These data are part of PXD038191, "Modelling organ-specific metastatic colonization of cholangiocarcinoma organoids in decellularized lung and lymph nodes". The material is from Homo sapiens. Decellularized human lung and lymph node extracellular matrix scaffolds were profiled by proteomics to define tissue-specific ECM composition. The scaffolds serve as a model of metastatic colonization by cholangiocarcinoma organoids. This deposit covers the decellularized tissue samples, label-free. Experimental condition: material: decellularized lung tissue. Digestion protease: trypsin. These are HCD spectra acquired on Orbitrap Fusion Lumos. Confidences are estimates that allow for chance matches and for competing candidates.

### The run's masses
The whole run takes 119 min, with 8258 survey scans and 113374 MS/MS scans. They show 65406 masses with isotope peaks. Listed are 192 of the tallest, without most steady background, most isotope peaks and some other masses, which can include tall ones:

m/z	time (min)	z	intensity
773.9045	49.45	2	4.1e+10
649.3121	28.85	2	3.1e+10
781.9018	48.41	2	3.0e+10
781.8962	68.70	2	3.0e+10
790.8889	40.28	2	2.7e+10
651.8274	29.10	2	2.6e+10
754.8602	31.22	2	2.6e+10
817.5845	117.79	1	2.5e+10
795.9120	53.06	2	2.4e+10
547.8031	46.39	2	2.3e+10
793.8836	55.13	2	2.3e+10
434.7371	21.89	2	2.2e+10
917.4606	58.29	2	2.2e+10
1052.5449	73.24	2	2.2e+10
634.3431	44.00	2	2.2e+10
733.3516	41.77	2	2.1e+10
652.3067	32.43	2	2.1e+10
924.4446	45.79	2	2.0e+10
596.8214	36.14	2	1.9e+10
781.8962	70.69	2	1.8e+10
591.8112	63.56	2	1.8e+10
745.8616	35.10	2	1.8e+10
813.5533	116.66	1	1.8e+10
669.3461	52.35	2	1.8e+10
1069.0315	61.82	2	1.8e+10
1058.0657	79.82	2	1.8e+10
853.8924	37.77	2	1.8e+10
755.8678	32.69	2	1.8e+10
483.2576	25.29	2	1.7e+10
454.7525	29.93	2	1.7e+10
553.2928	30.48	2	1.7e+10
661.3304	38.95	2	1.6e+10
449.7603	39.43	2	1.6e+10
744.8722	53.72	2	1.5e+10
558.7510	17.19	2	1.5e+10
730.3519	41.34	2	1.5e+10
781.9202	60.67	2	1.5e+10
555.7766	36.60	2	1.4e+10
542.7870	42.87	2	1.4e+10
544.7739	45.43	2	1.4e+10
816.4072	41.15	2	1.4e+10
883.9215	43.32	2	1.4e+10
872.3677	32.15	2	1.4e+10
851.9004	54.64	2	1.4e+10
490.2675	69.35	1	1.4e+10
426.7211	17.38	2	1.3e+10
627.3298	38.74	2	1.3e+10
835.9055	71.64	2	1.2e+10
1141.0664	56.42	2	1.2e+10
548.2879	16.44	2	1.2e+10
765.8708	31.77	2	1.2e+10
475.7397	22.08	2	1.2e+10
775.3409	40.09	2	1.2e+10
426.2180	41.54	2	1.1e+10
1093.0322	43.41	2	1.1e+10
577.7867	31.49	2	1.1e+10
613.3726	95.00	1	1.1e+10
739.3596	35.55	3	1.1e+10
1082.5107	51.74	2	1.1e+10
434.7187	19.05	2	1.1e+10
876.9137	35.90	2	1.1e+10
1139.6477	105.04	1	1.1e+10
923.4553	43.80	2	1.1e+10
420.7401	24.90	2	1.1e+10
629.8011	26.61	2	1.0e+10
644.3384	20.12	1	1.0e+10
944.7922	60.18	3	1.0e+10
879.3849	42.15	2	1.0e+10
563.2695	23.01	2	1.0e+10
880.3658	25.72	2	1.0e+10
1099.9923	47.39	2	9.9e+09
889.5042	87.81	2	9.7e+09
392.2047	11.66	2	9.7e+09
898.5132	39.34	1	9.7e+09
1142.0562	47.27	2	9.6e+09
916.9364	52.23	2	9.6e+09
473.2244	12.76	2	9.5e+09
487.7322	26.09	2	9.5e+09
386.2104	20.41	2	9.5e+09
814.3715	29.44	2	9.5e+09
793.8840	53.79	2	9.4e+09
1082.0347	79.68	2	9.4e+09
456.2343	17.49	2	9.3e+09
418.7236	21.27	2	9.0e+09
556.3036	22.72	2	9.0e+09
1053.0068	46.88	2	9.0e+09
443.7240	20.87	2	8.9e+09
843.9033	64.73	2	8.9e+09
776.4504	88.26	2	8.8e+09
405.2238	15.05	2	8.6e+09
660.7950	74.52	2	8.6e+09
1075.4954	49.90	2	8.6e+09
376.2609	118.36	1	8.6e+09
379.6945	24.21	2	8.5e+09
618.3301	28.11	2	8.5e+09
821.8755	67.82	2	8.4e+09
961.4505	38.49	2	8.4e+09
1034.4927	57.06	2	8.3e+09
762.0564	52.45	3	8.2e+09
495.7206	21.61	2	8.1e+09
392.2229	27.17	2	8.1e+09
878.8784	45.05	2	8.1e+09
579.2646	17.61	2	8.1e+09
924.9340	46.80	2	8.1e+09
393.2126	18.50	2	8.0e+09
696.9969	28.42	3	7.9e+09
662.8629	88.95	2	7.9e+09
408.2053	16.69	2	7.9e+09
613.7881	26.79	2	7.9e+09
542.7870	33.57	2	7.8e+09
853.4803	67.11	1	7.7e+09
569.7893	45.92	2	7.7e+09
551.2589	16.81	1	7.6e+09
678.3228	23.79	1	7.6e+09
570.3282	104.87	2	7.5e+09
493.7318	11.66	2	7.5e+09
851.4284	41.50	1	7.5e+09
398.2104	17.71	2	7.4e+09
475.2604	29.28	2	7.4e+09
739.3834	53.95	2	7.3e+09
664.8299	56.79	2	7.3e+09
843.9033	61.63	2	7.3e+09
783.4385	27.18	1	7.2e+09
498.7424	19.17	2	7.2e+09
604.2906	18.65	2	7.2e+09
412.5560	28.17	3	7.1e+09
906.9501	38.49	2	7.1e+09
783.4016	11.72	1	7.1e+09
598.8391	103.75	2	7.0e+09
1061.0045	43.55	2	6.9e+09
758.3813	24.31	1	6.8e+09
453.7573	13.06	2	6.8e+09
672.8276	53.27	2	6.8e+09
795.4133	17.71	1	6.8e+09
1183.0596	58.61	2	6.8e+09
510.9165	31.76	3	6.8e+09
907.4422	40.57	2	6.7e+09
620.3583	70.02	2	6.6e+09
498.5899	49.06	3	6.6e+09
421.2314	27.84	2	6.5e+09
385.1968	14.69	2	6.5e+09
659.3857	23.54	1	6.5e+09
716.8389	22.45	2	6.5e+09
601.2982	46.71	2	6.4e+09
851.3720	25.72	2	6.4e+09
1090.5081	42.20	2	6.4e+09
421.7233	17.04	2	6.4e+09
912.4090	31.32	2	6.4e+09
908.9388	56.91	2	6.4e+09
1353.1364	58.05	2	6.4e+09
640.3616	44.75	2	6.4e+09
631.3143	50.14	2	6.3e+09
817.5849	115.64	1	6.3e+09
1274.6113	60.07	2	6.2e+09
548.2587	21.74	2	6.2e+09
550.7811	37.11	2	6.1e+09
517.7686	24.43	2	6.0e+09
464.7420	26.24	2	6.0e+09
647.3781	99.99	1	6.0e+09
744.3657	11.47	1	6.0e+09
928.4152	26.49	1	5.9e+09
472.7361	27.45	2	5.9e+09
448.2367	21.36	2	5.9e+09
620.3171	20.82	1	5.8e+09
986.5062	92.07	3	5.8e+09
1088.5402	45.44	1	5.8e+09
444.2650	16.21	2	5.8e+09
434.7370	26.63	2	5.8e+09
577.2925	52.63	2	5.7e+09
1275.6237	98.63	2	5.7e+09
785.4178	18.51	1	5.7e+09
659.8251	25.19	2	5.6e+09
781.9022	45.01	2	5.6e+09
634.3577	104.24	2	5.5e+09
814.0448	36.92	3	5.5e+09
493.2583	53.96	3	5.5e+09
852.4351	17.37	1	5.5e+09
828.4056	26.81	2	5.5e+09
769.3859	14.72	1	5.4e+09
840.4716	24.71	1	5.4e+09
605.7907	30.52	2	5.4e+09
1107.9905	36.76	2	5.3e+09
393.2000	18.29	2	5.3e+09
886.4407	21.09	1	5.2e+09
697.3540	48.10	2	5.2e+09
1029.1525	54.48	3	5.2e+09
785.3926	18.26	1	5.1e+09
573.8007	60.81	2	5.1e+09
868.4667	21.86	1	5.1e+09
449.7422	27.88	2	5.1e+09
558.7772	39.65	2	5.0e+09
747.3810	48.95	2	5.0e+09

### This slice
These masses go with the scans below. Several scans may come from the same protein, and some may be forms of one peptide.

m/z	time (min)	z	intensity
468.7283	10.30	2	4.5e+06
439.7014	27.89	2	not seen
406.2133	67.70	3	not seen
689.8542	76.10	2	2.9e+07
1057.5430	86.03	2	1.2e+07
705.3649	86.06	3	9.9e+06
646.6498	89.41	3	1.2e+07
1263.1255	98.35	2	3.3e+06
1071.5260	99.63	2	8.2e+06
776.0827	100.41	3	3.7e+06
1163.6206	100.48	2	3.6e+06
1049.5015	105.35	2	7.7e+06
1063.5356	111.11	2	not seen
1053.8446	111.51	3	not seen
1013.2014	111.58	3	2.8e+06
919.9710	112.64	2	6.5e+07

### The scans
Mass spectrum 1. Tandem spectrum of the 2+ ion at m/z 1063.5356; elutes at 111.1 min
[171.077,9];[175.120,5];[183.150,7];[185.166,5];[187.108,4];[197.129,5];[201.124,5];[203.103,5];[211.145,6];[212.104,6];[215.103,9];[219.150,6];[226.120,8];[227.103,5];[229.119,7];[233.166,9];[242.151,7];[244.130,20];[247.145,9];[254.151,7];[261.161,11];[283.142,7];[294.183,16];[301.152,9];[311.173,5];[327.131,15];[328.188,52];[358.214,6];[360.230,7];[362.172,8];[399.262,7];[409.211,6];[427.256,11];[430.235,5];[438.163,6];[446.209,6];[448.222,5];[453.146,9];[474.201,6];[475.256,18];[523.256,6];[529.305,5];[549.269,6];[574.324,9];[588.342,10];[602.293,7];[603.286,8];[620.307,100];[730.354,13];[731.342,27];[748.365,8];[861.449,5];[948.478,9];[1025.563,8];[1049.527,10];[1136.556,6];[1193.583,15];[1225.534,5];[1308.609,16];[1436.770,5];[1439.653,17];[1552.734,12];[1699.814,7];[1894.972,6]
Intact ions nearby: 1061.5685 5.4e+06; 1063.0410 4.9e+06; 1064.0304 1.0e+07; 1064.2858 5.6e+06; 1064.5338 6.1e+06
Suggested sequence: VDLVFLMDGSTSIQPNDFK 0.99
From: Collagen alpha-6(VI) chain (COL6A6, A6NMZ7)
Annotation: y2 at 294.18, y3 at 409.21, y4 at 523.26, y5 at 620.31, y6 at 748.37, y7 at 861.45, y8 at 948.48, y9 at 1049.53, y10 at 1136.56, y11 at 1193.58, y12 at 1308.61, y13 at 1439.65, y14 at 1552.73, y15 at 1699.81, b2 at 215.10, b3 at 328.19, b4 at 427.26, b5 at 574.32, y5-H2O at 602.29, y5-NH3 at 603.29, y6-H2O at 730.35, y6-NH3 at 731.34, a2 at 187.11, a4 at 399.26, internal-SI at 201.12, internal-PN at 212.10, internal-VF-CO at 219.15, internal-QP at 226.12, internal-DL at 229.12, internal-FL-CO at 233.17, internal-IQ at 242.15, internal-VF at 247.15, internal-FL at 261.16, internal-PND at 327.13, internal-LVF at 360.23, internal-PNDF at 474.20, internal-DLVF at 475.26

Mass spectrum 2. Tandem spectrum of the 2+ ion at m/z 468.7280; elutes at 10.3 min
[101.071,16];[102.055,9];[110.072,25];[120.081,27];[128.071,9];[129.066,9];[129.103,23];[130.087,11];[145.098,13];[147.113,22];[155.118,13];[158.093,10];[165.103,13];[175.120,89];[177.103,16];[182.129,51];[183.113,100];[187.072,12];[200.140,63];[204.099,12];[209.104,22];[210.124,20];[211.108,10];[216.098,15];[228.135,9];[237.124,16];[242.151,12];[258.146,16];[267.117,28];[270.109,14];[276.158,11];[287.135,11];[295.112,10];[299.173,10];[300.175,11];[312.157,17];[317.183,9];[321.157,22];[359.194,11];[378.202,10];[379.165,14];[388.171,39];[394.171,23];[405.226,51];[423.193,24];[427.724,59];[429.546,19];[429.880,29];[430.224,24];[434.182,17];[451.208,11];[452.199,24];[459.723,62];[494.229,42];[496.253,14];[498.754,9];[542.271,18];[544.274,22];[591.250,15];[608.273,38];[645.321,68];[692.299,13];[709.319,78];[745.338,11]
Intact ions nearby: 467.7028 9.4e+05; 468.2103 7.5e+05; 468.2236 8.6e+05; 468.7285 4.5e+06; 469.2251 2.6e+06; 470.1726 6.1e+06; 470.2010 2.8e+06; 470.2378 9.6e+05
Suggested sequence: QVTNAM[+15.9949]EK 0.99
From: Collagen alpha-6(VI) chain (COL6A6, A6NMZ7)
Annotation: y1 at 147.11, y2 at 276.16, y3 at 423.19, y4 at 494.23, y5 at 608.27, y6 at 709.32, b2 at 228.14, y1-H2O at 129.10, y1-NH3 at 130.09, y2-H2O at 258.15, y3-CH4SO at 359.19, y5-CH4SO at 544.27, y5-NH3 at 591.25, y6-CH4SO at 645.32, y6-NH3 at 692.30, b2-H2O at 210.12, b2-NH3 at 211.11, b3-NH3 at 312.16, b5-H2O at 496.25, a1 at 101.07, a2 at 200.14, p-H2O²⁺ at 459.72, internal-TNA at 287.14, E immonium at 102.06

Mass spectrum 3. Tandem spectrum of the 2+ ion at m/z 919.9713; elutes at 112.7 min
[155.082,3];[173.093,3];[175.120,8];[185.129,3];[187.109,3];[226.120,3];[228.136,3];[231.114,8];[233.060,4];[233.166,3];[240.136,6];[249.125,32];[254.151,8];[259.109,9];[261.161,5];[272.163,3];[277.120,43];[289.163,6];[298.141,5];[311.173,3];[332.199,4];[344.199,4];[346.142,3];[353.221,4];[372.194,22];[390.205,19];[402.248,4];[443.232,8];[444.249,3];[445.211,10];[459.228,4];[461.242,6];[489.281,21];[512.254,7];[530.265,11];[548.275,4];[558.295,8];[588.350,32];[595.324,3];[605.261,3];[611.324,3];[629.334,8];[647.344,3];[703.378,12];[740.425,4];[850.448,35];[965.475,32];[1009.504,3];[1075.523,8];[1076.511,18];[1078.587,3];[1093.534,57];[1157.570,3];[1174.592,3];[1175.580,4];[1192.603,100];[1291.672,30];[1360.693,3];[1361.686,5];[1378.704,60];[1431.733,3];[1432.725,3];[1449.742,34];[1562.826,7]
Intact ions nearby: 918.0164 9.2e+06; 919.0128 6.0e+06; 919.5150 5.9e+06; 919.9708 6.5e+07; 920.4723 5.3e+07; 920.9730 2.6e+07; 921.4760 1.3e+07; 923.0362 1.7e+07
Suggested sequence: EFLASVVQDFDVSLNR 0.99
From: Collagen alpha-6(VI) chain (COL6A6, A6NMZ7)
Annotation: y1 at 175.12, y2 at 289.16, y3 at 402.25, y4 at 489.28, y5 at 588.35, y6 at 703.38, y7 at 850.45, y8 at 965.48, y9 at 1093.53, y10 at 1192.60, y11 at 1291.67, y12 at 1378.70, y13 at 1449.74, y14 at 1562.83, b2 at 277.12, b3 at 390.21, b4 at 461.24, b5 at 548.28, b6 at 647.34, y9-H2O at 1075.52, y9-NH3 at 1076.51, y10-H2O at 1174.59, y10-NH3 at 1175.58, y12-H2O at 1360.69, y12-NH3 at 1361.69, y13-H2O at 1431.73, y13-NH3 at 1432.73, b2-H2O at 259.11, b3-H2O at 372.19, b4-H2O at 443.23, b5-H2O at 530.27, b6-H2O at 629.33, a2 at 249.13, internal-LA at 185.13, internal-SV at 187.11, internal-VQ at 228.14, internal-FL-CO at 233.17, internal-LAS-H2O at 254.15, internal-FL at 261.16, internal-LAS at 272.16, internal-FLA at 332.20

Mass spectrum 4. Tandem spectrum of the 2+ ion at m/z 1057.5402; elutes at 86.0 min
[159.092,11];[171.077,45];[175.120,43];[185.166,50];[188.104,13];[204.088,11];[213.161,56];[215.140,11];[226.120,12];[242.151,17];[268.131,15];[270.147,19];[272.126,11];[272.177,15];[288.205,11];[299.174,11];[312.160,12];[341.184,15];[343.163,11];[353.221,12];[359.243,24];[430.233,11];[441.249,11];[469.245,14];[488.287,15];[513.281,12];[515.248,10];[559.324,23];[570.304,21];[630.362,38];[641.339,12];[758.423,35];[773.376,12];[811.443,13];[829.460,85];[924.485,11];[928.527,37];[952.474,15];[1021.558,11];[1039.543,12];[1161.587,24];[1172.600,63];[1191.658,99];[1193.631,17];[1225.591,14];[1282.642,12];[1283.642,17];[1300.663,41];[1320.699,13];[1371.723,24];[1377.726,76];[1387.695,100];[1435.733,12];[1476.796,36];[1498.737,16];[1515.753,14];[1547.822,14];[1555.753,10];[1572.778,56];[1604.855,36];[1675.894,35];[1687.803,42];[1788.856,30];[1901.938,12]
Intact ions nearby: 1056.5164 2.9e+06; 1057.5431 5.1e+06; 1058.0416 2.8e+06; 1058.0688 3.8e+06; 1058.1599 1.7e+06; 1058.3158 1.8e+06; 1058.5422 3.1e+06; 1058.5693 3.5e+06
Suggested sequence: LVLTDGQSQDEVAQAAEALR 0.99
From: Collagen alpha-6(VI) chain (COL6A6, A6NMZ7)
Annotation: y1 at 175.12, y2 at 288.21, y3 at 359.24, y4 at 488.29, y5 at 559.32, y6 at 630.36, y7 at 758.42, y8 at 829.46, y9 at 928.53, y11 at 1172.60, y12 at 1300.66, y13 at 1387.70, y14 at 1515.75, y15 at 1572.78, y16 at 1687.80, y17 at 1788.86, y18 at 1901.94, b2 at 213.16, y8-H2O at 811.44, y12-H2O at 1282.64, y12-NH3 at 1283.64, y14-NH3 at 1498.74, b9-H2O at 924.49, a2 at 185.17, internal-LT at 215.14, internal-AAE at 272.13, internal-VAQ at 299.17, internal-AAEA at 343.16

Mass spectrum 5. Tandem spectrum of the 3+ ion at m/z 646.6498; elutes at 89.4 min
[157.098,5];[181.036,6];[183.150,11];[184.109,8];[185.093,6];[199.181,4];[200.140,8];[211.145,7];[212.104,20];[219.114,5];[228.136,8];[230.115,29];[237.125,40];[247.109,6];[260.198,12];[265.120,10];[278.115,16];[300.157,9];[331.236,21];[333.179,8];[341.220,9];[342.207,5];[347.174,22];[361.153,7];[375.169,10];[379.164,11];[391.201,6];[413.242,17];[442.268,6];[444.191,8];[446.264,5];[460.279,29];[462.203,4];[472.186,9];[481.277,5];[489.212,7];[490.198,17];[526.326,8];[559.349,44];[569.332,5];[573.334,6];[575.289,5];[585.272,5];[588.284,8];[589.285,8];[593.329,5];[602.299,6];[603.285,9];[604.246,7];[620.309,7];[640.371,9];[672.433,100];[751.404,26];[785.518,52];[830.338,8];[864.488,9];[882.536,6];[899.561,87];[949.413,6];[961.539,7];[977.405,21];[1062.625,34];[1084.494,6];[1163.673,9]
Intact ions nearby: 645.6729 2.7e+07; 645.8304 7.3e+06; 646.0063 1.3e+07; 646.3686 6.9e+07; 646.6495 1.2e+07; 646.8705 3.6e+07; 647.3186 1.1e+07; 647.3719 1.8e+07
Suggested sequence: SDTYHPEFPLGTFIGEK 0.90
From: Collagen alpha-6(VI) chain (COL6A6, A6NMZ7)
Annotation: y3 at 333.18, y4 at 446.26, y5 at 593.33, y7 at 751.40, y8 at 864.49, y9 at 961.54, y9²⁺ at 481.28, b5 at 604.25, b7 at 830.34, b8 at 977.41, b10-H2O²⁺ at 585.27, a8 at 949.41

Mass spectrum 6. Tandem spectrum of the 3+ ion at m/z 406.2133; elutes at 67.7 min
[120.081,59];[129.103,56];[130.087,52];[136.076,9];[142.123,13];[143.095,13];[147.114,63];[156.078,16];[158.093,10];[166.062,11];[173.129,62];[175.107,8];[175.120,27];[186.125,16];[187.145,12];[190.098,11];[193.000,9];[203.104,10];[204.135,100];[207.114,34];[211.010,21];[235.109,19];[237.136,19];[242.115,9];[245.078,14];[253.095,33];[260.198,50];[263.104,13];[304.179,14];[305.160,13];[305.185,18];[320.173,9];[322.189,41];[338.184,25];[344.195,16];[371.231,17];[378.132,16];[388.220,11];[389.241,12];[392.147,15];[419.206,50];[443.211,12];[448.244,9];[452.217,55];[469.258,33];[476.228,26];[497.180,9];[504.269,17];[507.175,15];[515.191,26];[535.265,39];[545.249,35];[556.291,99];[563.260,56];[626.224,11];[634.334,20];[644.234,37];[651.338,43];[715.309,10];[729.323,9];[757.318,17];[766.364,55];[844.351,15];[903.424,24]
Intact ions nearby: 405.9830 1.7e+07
Suggested sequence: LTVHN[+0.9840]FDELK 0.99
From: Collagen alpha-6(VI) chain (COL6A6, A6NMZ7)
Annotation: y1 at 147.11, y2 at 260.20, y3 at 389.24, y4 at 504.27, y5 at 651.34, y6 at 766.36, y7 at 903.42, y7²⁺ at 452.22, y1-H2O at 129.10, y1-NH3 at 130.09, y3-H2O at 371.23, y7-H2O²⁺ at 443.21, a2 at 187.15, internal-TVH-H2O at 320.17, internal-TVH at 338.18, internal-N[+0.9840]FD at 378.13, internal-FDE at 392.15, internal-N[+0.9840]FDE at 507.18, internal-HN[+0.9840]FD at 515.19, F immonium at 120.08

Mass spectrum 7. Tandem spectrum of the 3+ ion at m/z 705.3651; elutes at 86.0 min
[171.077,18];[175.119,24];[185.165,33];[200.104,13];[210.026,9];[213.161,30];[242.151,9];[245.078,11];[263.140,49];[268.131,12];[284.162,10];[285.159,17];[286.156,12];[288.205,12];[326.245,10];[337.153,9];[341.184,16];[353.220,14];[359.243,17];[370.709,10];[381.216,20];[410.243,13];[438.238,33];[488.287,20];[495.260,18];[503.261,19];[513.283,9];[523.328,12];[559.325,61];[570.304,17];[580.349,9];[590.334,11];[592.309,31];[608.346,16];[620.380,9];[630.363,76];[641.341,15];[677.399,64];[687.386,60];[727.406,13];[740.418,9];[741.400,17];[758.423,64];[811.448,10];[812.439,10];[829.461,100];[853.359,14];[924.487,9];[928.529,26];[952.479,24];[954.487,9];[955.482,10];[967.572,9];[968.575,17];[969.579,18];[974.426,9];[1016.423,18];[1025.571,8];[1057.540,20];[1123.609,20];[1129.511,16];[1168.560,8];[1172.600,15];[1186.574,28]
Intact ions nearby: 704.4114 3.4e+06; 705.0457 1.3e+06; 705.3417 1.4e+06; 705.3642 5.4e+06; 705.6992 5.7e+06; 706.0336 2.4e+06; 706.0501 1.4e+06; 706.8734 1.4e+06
Same neutral mass as scan 4, in a different charge state and at about the same time. The peaks in common include that scan's y3, y4, y5, y6, y7, y8, y9 and y11.
Suggested sequence: LVLTDGQSQDEVAQAAEALR 0.99
From: Collagen alpha-6(VI) chain (COL6A6, A6NMZ7)
Annotation: y1 at 175.12, y2 at 288.21, y3 at 359.24, y4 at 488.29, y5 at 559.33, y6 at 630.36, y7 at 758.42, y8 at 829.46, y9 at 928.53, y11 at 1172.60, b2 at 213.16, b3 at 326.25, b7 at 727.41, b11 at 1186.57, y7-H2O at 740.42, y7-NH3 at 741.40, y7-H2O²⁺ at 370.71, y8-H2O at 811.45, y8-NH3 at 812.44, b9-H2O at 924.49, b11-H2O at 1168.56, a2 at 185.17, internal-AQ at 200.10, internal-DE at 245.08

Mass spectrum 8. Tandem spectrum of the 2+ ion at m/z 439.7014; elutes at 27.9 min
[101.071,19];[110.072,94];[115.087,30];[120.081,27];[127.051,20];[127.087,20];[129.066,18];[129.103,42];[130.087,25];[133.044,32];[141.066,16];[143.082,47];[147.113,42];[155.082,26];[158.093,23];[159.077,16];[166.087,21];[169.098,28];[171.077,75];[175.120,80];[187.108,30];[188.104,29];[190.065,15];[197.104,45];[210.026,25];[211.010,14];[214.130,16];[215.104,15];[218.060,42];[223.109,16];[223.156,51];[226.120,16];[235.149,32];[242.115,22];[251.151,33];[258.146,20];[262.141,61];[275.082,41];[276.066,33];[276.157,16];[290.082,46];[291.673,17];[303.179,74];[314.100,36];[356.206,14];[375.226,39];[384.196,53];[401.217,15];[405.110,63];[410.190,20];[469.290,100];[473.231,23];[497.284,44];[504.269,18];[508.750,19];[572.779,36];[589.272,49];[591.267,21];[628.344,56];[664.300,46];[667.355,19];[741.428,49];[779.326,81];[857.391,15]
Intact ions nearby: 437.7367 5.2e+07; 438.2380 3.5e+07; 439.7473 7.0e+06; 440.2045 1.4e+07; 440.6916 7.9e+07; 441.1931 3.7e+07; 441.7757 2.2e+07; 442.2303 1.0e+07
Suggested sequence: VDC[+57.0215]EIDK 0.99
From: Collagen alpha-6(VI) chain (COL6A6, A6NMZ7)
Annotation: y1 at 147.11, y2 at 262.14, y3 at 375.23, y4 at 504.27, y5 at 664.30, y6 at 779.33, b2 at 215.10, y1-H2O at 129.10, y1-NH3 at 130.09, a2 at 187.11, C(cam) immonium at 133.04

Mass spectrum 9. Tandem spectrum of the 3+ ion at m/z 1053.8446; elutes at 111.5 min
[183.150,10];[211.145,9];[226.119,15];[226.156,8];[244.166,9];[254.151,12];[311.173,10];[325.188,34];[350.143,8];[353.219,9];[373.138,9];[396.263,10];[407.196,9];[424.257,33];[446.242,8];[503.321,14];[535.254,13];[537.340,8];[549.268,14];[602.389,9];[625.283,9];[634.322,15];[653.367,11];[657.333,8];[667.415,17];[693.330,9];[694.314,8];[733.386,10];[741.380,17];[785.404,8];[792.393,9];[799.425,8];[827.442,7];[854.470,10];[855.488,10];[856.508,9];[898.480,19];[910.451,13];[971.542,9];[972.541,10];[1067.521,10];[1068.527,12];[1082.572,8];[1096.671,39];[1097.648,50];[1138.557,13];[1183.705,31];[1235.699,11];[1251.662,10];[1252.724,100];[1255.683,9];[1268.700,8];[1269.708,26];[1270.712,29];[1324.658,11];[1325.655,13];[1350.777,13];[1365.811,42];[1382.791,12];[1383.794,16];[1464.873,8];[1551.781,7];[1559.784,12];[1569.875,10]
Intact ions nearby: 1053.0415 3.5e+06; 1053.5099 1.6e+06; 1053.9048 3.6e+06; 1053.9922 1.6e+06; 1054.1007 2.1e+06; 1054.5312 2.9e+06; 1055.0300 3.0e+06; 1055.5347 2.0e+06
Suggested sequence: AISSLN[+0.9840]GVSC[+57.0215]EVGTETQVSVAFQVTNAMEK at M+2 0.60
From: Collagen alpha-6(VI) chain (COL6A6, A6NMZ7), if the peptide is right
Annotation: y3 at 407.20, y6 at 693.33, y7 at 792.39, y9 at 1067.52, y10 at 1138.56, y12 at 1324.66, y14 at 1551.78, b3-H2O at 254.15, a3 at 244.17, y9+i at 1068.53, y12+i at 1325.66

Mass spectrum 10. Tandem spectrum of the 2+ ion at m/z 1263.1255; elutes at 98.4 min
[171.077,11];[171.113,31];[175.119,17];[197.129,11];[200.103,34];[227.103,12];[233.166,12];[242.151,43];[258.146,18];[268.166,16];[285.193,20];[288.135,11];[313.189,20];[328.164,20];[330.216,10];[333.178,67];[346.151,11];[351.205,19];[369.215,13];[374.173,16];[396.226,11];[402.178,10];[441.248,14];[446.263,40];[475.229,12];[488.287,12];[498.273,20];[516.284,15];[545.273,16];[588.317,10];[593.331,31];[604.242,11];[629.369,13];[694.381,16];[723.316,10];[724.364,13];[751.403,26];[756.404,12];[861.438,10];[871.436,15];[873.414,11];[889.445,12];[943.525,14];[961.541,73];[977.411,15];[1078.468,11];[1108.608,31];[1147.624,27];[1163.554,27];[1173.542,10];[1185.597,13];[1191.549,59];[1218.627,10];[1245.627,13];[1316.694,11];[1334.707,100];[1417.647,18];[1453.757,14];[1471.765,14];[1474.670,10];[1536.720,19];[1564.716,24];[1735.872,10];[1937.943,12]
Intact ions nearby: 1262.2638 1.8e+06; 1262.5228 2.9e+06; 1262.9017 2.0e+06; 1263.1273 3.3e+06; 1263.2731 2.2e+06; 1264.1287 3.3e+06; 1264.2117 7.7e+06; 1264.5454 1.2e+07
Relative to scan 5, this peptide measures about 587.31 Da heavier. Shared peaks include scan 5's y3, y4, y5, y7 and y9. Moved by the same mass: that scan's b5 to 1191.55 (b11 here), b7 to 1417.65 (b13 here), b8 to 1564.72 (b14 here).
Suggested sequence: IGAAQFSDTYHPEFPLGTFIGEK 0.99
From: Collagen alpha-6(VI) chain (COL6A6, A6NMZ7)
Annotation: y3 at 333.18, y4 at 446.26, y5 at 593.33, y6 at 694.38, y7 at 751.40, y9 at 961.54, y10 at 1108.61, y12 at 1334.71, y13 at 1471.77, y15 at 1735.87, y17 at 1937.94, b2 at 171.11, b3 at 242.15, b4 at 313.19, b5 at 441.25, b6 at 588.32, b11 at 1191.55, b13 at 1417.65, b14 at 1564.72, y2-H2O at 258.15, y9-H2O at 943.53, y12-H2O at 1316.69, y13-H2O at 1453.76, b9-H2O at 873.41, b11-H2O at 1173.54, a4 at 285.19, a11 at 1163.55, a14 at 1536.72, internal-AQ at 200.10, internal-PE at 227.10, internal-PLG at 268.17, internal-GAAQ at 328.16, internal-PLGT at 369.22, internal-PEF at 374.17, internal-TYH at 402.18, internal-PLGTF at 516.28, internal-PLGTFI at 629.37

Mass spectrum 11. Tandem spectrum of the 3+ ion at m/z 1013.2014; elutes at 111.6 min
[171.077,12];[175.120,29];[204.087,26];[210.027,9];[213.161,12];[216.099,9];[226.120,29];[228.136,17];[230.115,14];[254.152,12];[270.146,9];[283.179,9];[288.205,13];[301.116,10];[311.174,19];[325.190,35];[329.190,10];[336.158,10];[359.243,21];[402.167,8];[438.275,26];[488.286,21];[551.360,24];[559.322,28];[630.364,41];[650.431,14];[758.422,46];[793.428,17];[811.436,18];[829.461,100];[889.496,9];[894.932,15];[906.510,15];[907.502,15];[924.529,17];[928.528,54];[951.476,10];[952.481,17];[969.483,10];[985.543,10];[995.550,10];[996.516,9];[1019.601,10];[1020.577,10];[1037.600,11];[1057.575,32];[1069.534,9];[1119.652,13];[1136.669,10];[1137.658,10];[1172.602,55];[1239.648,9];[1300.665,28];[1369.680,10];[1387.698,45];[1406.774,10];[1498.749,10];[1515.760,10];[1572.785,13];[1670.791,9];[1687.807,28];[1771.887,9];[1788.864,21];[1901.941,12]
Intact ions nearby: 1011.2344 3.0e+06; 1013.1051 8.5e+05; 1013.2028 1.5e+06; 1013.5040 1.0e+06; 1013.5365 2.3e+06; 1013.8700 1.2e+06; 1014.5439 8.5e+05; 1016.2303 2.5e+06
Relative to scan 7, the neutral mass is about 923.51 Da heavier. Shared peaks include that scan's y3, y4, y5, y6, y7, y8, y9 and y11. Shifted by that mass: that scan's b2 to 1136.67 (b11 here).
Suggested sequence: INTGTPQVLLVLTDGQSQDEVAQAAEALR 0.99
From: Collagen alpha-6(VI) chain (COL6A6, A6NMZ7)
Annotation: y1 at 175.12, y2 at 288.21, y3 at 359.24, y4 at 488.29, y5 at 559.32, y6 at 630.36, y7 at 758.42, y8 at 829.46, y9 at 928.53, y10 at 1057.58, y11 at 1172.60, y12 at 1300.67, y13 at 1387.70, y14 at 1515.76, y15 at 1572.79, y16 at 1687.81, y17 at 1788.86, y17²⁺ at 894.93, y18 at 1901.94, y18²⁺ at 951.48, b2 at 228.14, b3 at 329.19, b8 at 811.44, b9 at 924.53, b10 at 1037.60, b11 at 1136.67, y13-H2O at 1369.68, y14-NH3 at 1498.75, y16-NH3 at 1670.79, b3-H2O at 311.17, b8-H2O at 793.43, b9-H2O at 906.51, b9-NH3 at 907.50, b10-H2O at 1019.60, b10-NH3 at 1020.58, b11-NH3 at 1119.65, internal-VL at 213.16, internal-NT at 216.10, internal-PQ at 226.12, internal-DGQ at 301.12, internal-PQV at 325.19, internal-TDGQ at 402.17, internal-PQVL at 438.28, internal-PQVLL at 551.36, internal-PQVLLV at 650.43

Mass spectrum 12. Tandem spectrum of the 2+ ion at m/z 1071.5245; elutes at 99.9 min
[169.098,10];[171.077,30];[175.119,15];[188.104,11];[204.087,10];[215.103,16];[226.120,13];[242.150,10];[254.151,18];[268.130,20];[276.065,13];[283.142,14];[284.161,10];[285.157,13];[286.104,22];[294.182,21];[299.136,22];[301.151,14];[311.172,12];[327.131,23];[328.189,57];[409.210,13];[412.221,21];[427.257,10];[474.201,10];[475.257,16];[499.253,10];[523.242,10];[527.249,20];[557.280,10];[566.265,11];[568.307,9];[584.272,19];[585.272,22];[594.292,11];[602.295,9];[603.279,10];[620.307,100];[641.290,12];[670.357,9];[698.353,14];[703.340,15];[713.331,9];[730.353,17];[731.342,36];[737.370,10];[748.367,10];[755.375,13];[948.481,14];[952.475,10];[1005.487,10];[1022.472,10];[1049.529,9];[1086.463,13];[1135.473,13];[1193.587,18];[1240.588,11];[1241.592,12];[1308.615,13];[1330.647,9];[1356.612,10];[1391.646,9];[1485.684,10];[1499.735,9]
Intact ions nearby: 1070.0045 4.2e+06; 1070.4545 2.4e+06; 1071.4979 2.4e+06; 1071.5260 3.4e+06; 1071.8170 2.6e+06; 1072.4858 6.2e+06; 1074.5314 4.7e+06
Against scan 1, this peptide measures about 15.98 Da heavier. Shared peaks include that scan's y2, y3, y5, y6, y8, y9, y11 and y12.
Suggested sequence: VDLVFLM[+15.9949]DGSTSIQPNDFK 0.99
From: Collagen alpha-6(VI) chain (COL6A6, A6NMZ7)
Annotation: y2 at 294.18, y3 at 409.21, y5 at 620.31, y6 at 748.37, y8 at 948.48, y9 at 1049.53, y11 at 1193.59, y12 at 1308.62, b2 at 215.10, b3 at 328.19, b4 at 427.26, y5-H2O at 602.30, y5-NH3 at 603.28, y6-H2O at 730.35, y6-NH3 at 731.34, y13-CH4SO at 1391.65, internal-PND at 327.13, internal-PNDF at 474.20, internal-DLVF at 475.26

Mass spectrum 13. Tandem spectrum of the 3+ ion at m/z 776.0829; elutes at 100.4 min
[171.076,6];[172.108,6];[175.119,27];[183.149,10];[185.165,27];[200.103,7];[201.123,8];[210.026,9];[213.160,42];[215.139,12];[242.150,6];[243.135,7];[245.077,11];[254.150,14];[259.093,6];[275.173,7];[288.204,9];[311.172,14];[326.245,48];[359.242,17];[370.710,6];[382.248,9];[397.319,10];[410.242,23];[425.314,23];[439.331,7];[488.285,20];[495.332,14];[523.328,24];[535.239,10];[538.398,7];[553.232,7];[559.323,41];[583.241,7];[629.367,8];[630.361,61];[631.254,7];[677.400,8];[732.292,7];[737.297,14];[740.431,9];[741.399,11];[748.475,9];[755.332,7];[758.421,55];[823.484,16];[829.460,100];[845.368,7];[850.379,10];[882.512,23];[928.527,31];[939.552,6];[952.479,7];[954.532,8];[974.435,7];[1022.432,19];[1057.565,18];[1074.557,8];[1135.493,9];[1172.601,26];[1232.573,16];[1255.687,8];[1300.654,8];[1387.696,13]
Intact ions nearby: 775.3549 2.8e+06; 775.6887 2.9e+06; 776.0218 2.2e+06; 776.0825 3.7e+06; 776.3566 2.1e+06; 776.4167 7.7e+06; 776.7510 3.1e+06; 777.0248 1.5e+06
Relative to scan 7, the neutral mass is about 212.15 Da heavier. Shared peaks include scan 7's y3, y4, y5, y6, y7, y8, y9 and y11. Moved by the same mass: that scan's b2 to 425.31 (b4 here), b3 to 538.40 (b5 here), b7 to 939.55 (b9 here).
Suggested sequence: VLLVLTDGQSQDEVAQAAEALR 0.99
From: Collagen alpha-6(VI) chain (COL6A6, A6NMZ7)
Annotation: y1 at 175.12, y2 at 288.20, y3 at 359.24, y4 at 488.29, y5 at 559.32, y6 at 630.36, y7 at 758.42, y8 at 829.46, y9 at 928.53, y10 at 1057.57, y11 at 1172.60, y12 at 1300.65, y13 at 1387.70, b2 at 213.16, b3 at 326.25, b4 at 425.31, b5 at 538.40, b9 at 939.55, y7-NH3 at 741.40, y7-H2O²⁺ at 370.71, a2 at 185.17, a4 at 397.32, internal-AQ-CO at 172.11, internal-AQ at 200.10, internal-LT at 215.14, internal-DE at 245.08, internal-LLVL at 439.33

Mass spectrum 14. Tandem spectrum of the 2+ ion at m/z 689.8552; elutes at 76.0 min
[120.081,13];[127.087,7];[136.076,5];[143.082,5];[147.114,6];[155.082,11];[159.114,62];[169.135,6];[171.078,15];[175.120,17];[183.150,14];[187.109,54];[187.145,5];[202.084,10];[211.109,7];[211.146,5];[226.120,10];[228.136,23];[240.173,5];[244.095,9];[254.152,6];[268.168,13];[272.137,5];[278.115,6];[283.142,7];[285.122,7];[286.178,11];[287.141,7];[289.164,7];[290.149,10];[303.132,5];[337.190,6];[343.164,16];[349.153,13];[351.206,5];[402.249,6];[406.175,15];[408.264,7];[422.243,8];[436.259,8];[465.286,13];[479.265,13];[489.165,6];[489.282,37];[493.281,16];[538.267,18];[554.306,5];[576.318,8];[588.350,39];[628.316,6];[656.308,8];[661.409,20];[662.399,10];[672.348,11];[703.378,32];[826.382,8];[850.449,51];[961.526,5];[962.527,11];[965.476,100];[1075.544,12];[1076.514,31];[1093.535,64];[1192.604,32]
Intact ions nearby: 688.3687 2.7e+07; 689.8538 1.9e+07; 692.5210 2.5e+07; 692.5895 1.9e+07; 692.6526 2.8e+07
Compared with scan 3, the neutral mass is about 460.23 Da lighter. Shared peaks include that scan's y3, y4, y5, y6, y7, y8, y9 and y10. Moved by the same mass: that scan's b6 to 187.11 (b2 here).
Suggested sequence: SVVQDFDVSLNR 0.99
From: Collagen alpha-6(VI) chain (COL6A6, A6NMZ7)
Annotation: y1 at 175.12, y2 at 289.16, y3 at 402.25, y4 at 489.28, y5 at 588.35, y6 at 703.38, y7 at 850.45, y8 at 965.48, y9 at 1093.54, y10 at 1192.60, b2 at 187.11, b3 at 286.18, y2-NH3 at 272.14, y9-NH3 at 1076.51, y9-H2O²⁺ at 538.27, b3-H2O at 268.17, a2 at 159.11, internal-VQ at 228.14, internal-QD at 244.10, internal-VQD at 343.16, F immonium at 120.08

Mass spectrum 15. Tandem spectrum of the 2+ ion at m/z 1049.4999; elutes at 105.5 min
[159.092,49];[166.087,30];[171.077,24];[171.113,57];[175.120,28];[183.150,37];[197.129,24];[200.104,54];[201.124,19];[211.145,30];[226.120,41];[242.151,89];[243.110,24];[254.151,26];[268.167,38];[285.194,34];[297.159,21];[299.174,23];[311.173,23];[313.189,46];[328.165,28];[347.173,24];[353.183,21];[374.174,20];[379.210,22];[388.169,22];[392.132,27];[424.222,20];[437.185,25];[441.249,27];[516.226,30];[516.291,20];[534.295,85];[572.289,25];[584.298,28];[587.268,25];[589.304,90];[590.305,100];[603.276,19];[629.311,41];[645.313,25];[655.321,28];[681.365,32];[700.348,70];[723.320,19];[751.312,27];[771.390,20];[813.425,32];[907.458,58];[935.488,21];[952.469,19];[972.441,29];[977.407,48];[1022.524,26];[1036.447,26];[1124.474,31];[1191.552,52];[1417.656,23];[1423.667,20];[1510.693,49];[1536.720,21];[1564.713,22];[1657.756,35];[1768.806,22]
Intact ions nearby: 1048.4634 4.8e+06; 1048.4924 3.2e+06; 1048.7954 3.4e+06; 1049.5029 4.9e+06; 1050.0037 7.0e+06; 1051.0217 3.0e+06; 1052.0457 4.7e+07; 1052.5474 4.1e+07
Relative to scan 10, the neutral mass is about 427.25 Da lighter. Recurring here: scan 10's b2, b3, b4, b5, b11, b13 and b14. Shifted by that mass: that scan's y9 to 534.30 (y5 here), y10 to 681.37 (y6 here), y12 to 907.46 (y8 here), y17 to 1510.69 (y13 here).
Suggested sequence: IGAAQFSDTYHPEFPLGTF 0.99
From: Collagen alpha-6(VI) chain (COL6A6, A6NMZ7)
Annotation: y1 at 166.09, y5 at 534.30, y6 at 681.37, y8 at 907.46, y12 at 1423.67, y13 at 1510.69, y14 at 1657.76, b2 at 171.11, b3 at 242.15, b4 at 313.19, b5 at 441.25, b11 at 1191.55, b13 at 1417.66, b14 at 1564.71, y15-NH3 at 1768.81, b5-NH3 at 424.22, b11-H2O²⁺ at 587.27, a4 at 285.19, a14 at 1536.72, internal-GAA at 200.10, internal-PLG at 268.17, internal-GAAQ at 328.17, internal-AQF at 347.17, internal-PEF at 374.17

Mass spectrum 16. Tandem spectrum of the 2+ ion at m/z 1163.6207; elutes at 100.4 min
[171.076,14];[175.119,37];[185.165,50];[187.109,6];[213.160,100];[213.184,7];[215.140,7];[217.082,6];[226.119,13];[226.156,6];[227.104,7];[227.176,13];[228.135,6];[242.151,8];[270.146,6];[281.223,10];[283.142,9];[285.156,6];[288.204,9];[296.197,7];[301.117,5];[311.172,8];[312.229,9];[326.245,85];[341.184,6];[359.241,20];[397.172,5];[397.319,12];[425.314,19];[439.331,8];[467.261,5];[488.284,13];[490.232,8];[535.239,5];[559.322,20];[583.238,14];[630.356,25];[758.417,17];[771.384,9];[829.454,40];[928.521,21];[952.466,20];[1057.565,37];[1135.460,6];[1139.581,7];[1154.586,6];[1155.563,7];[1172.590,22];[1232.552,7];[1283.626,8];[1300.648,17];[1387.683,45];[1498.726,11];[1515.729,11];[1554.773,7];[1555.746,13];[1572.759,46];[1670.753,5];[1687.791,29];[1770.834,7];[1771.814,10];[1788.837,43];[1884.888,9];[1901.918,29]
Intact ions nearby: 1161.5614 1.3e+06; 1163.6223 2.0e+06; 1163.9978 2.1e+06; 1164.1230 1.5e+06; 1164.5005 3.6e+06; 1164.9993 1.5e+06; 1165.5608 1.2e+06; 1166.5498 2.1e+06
Same neutral mass as scan 13, in a different charge state and at about the same time. The peaks in common include scan 13's y6, y7, y8, y9, y10, y11, y12 and y13.
Suggested sequence: VLLVLTDGQSQDEVAQAAEALR 0.99
From: Collagen alpha-6(VI) chain (COL6A6, A6NMZ7)
Annotation: y1 at 175.12, y2 at 288.20, y3 at 359.24, y4 at 488.28, y5 at 559.32, y6 at 630.36, y7 at 758.42, y8 at 829.45, y9 at 928.52, y10 at 1057.57, y11 at 1172.59, y12 at 1300.65, y13 at 1387.68, y14 at 1515.73, y15 at 1572.76, y16 at 1687.79, y17 at 1788.84, y18 at 1901.92, b2 at 213.16, b3 at 326.25, b4 at 425.31, y11-H2O at 1154.59, y11-NH3 at 1155.56, y12-NH3 at 1283.63, y14-NH3 at 1498.73, y15-NH3 at 1555.75, y16-NH3 at 1670.75, y17-H2O at 1770.83, y17-NH3 at 1771.81, y18-NH3 at 1884.89, a2 at 185.17, a4 at 397.32, internal-LT at 215.14, internal-TD at 217.08, internal-LL at 227.18, internal-DGQ at 301.12, internal-LLVL at 439.33

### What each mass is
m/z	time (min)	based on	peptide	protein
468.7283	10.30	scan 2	QVTNAM[+15.9949]EK	COL6A6
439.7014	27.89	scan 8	VDC[+57.0215]EIDK	COL6A6
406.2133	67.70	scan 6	LTVHN[+0.9840]FDELK	COL6A6
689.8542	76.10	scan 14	SVVQDFDVSLNR	COL6A6
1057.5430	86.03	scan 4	LVLTDGQSQDEVAQAAEALR	COL6A6
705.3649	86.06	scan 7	LVLTDGQSQDEVAQAAEALR	COL6A6
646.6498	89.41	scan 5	SDTYHPEFPLGTFIGEK	COL6A6
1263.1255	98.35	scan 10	IGAAQFSDTYHPEFPLGTFIGEK	COL6A6
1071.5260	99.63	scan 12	VDLVFLM[+15.9949]DGSTSIQPNDFK	COL6A6
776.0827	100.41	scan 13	VLLVLTDGQSQDEVAQAAEALR	COL6A6
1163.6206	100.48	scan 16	VLLVLTDGQSQDEVAQAAEALR	COL6A6
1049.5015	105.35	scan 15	IGAAQFSDTYHPEFPLGTF	COL6A6
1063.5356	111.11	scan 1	VDLVFLMDGSTSIQPNDFK	COL6A6
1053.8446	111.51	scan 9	AISSLN[+0.9840]GVSC[+57.0215]EVGTETQVSVAFQVTNAMEK at M+2 (uncertain)	COL6A6, if the peptide is right
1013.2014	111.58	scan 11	INTGTPQVLLVLTDGQSQDEVAQAAEALR	COL6A6
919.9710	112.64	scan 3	EFLASVVQDFDVSLNR	COL6A6

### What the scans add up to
- Scans 1, 2, 3, 4, 5, 6, 7, 8, 10, 11, 12, 13, 14, 15 and 16: 12 peptides of Collagen alpha-6(VI) chain (COL6A6, A6NMZ7). These scans cover residues 992-1017, 1021-1036, 1039-1061, 1098-1126, 1156-1165 and 1242-1249 of its 2263 residues. Scan 9 may belong here too.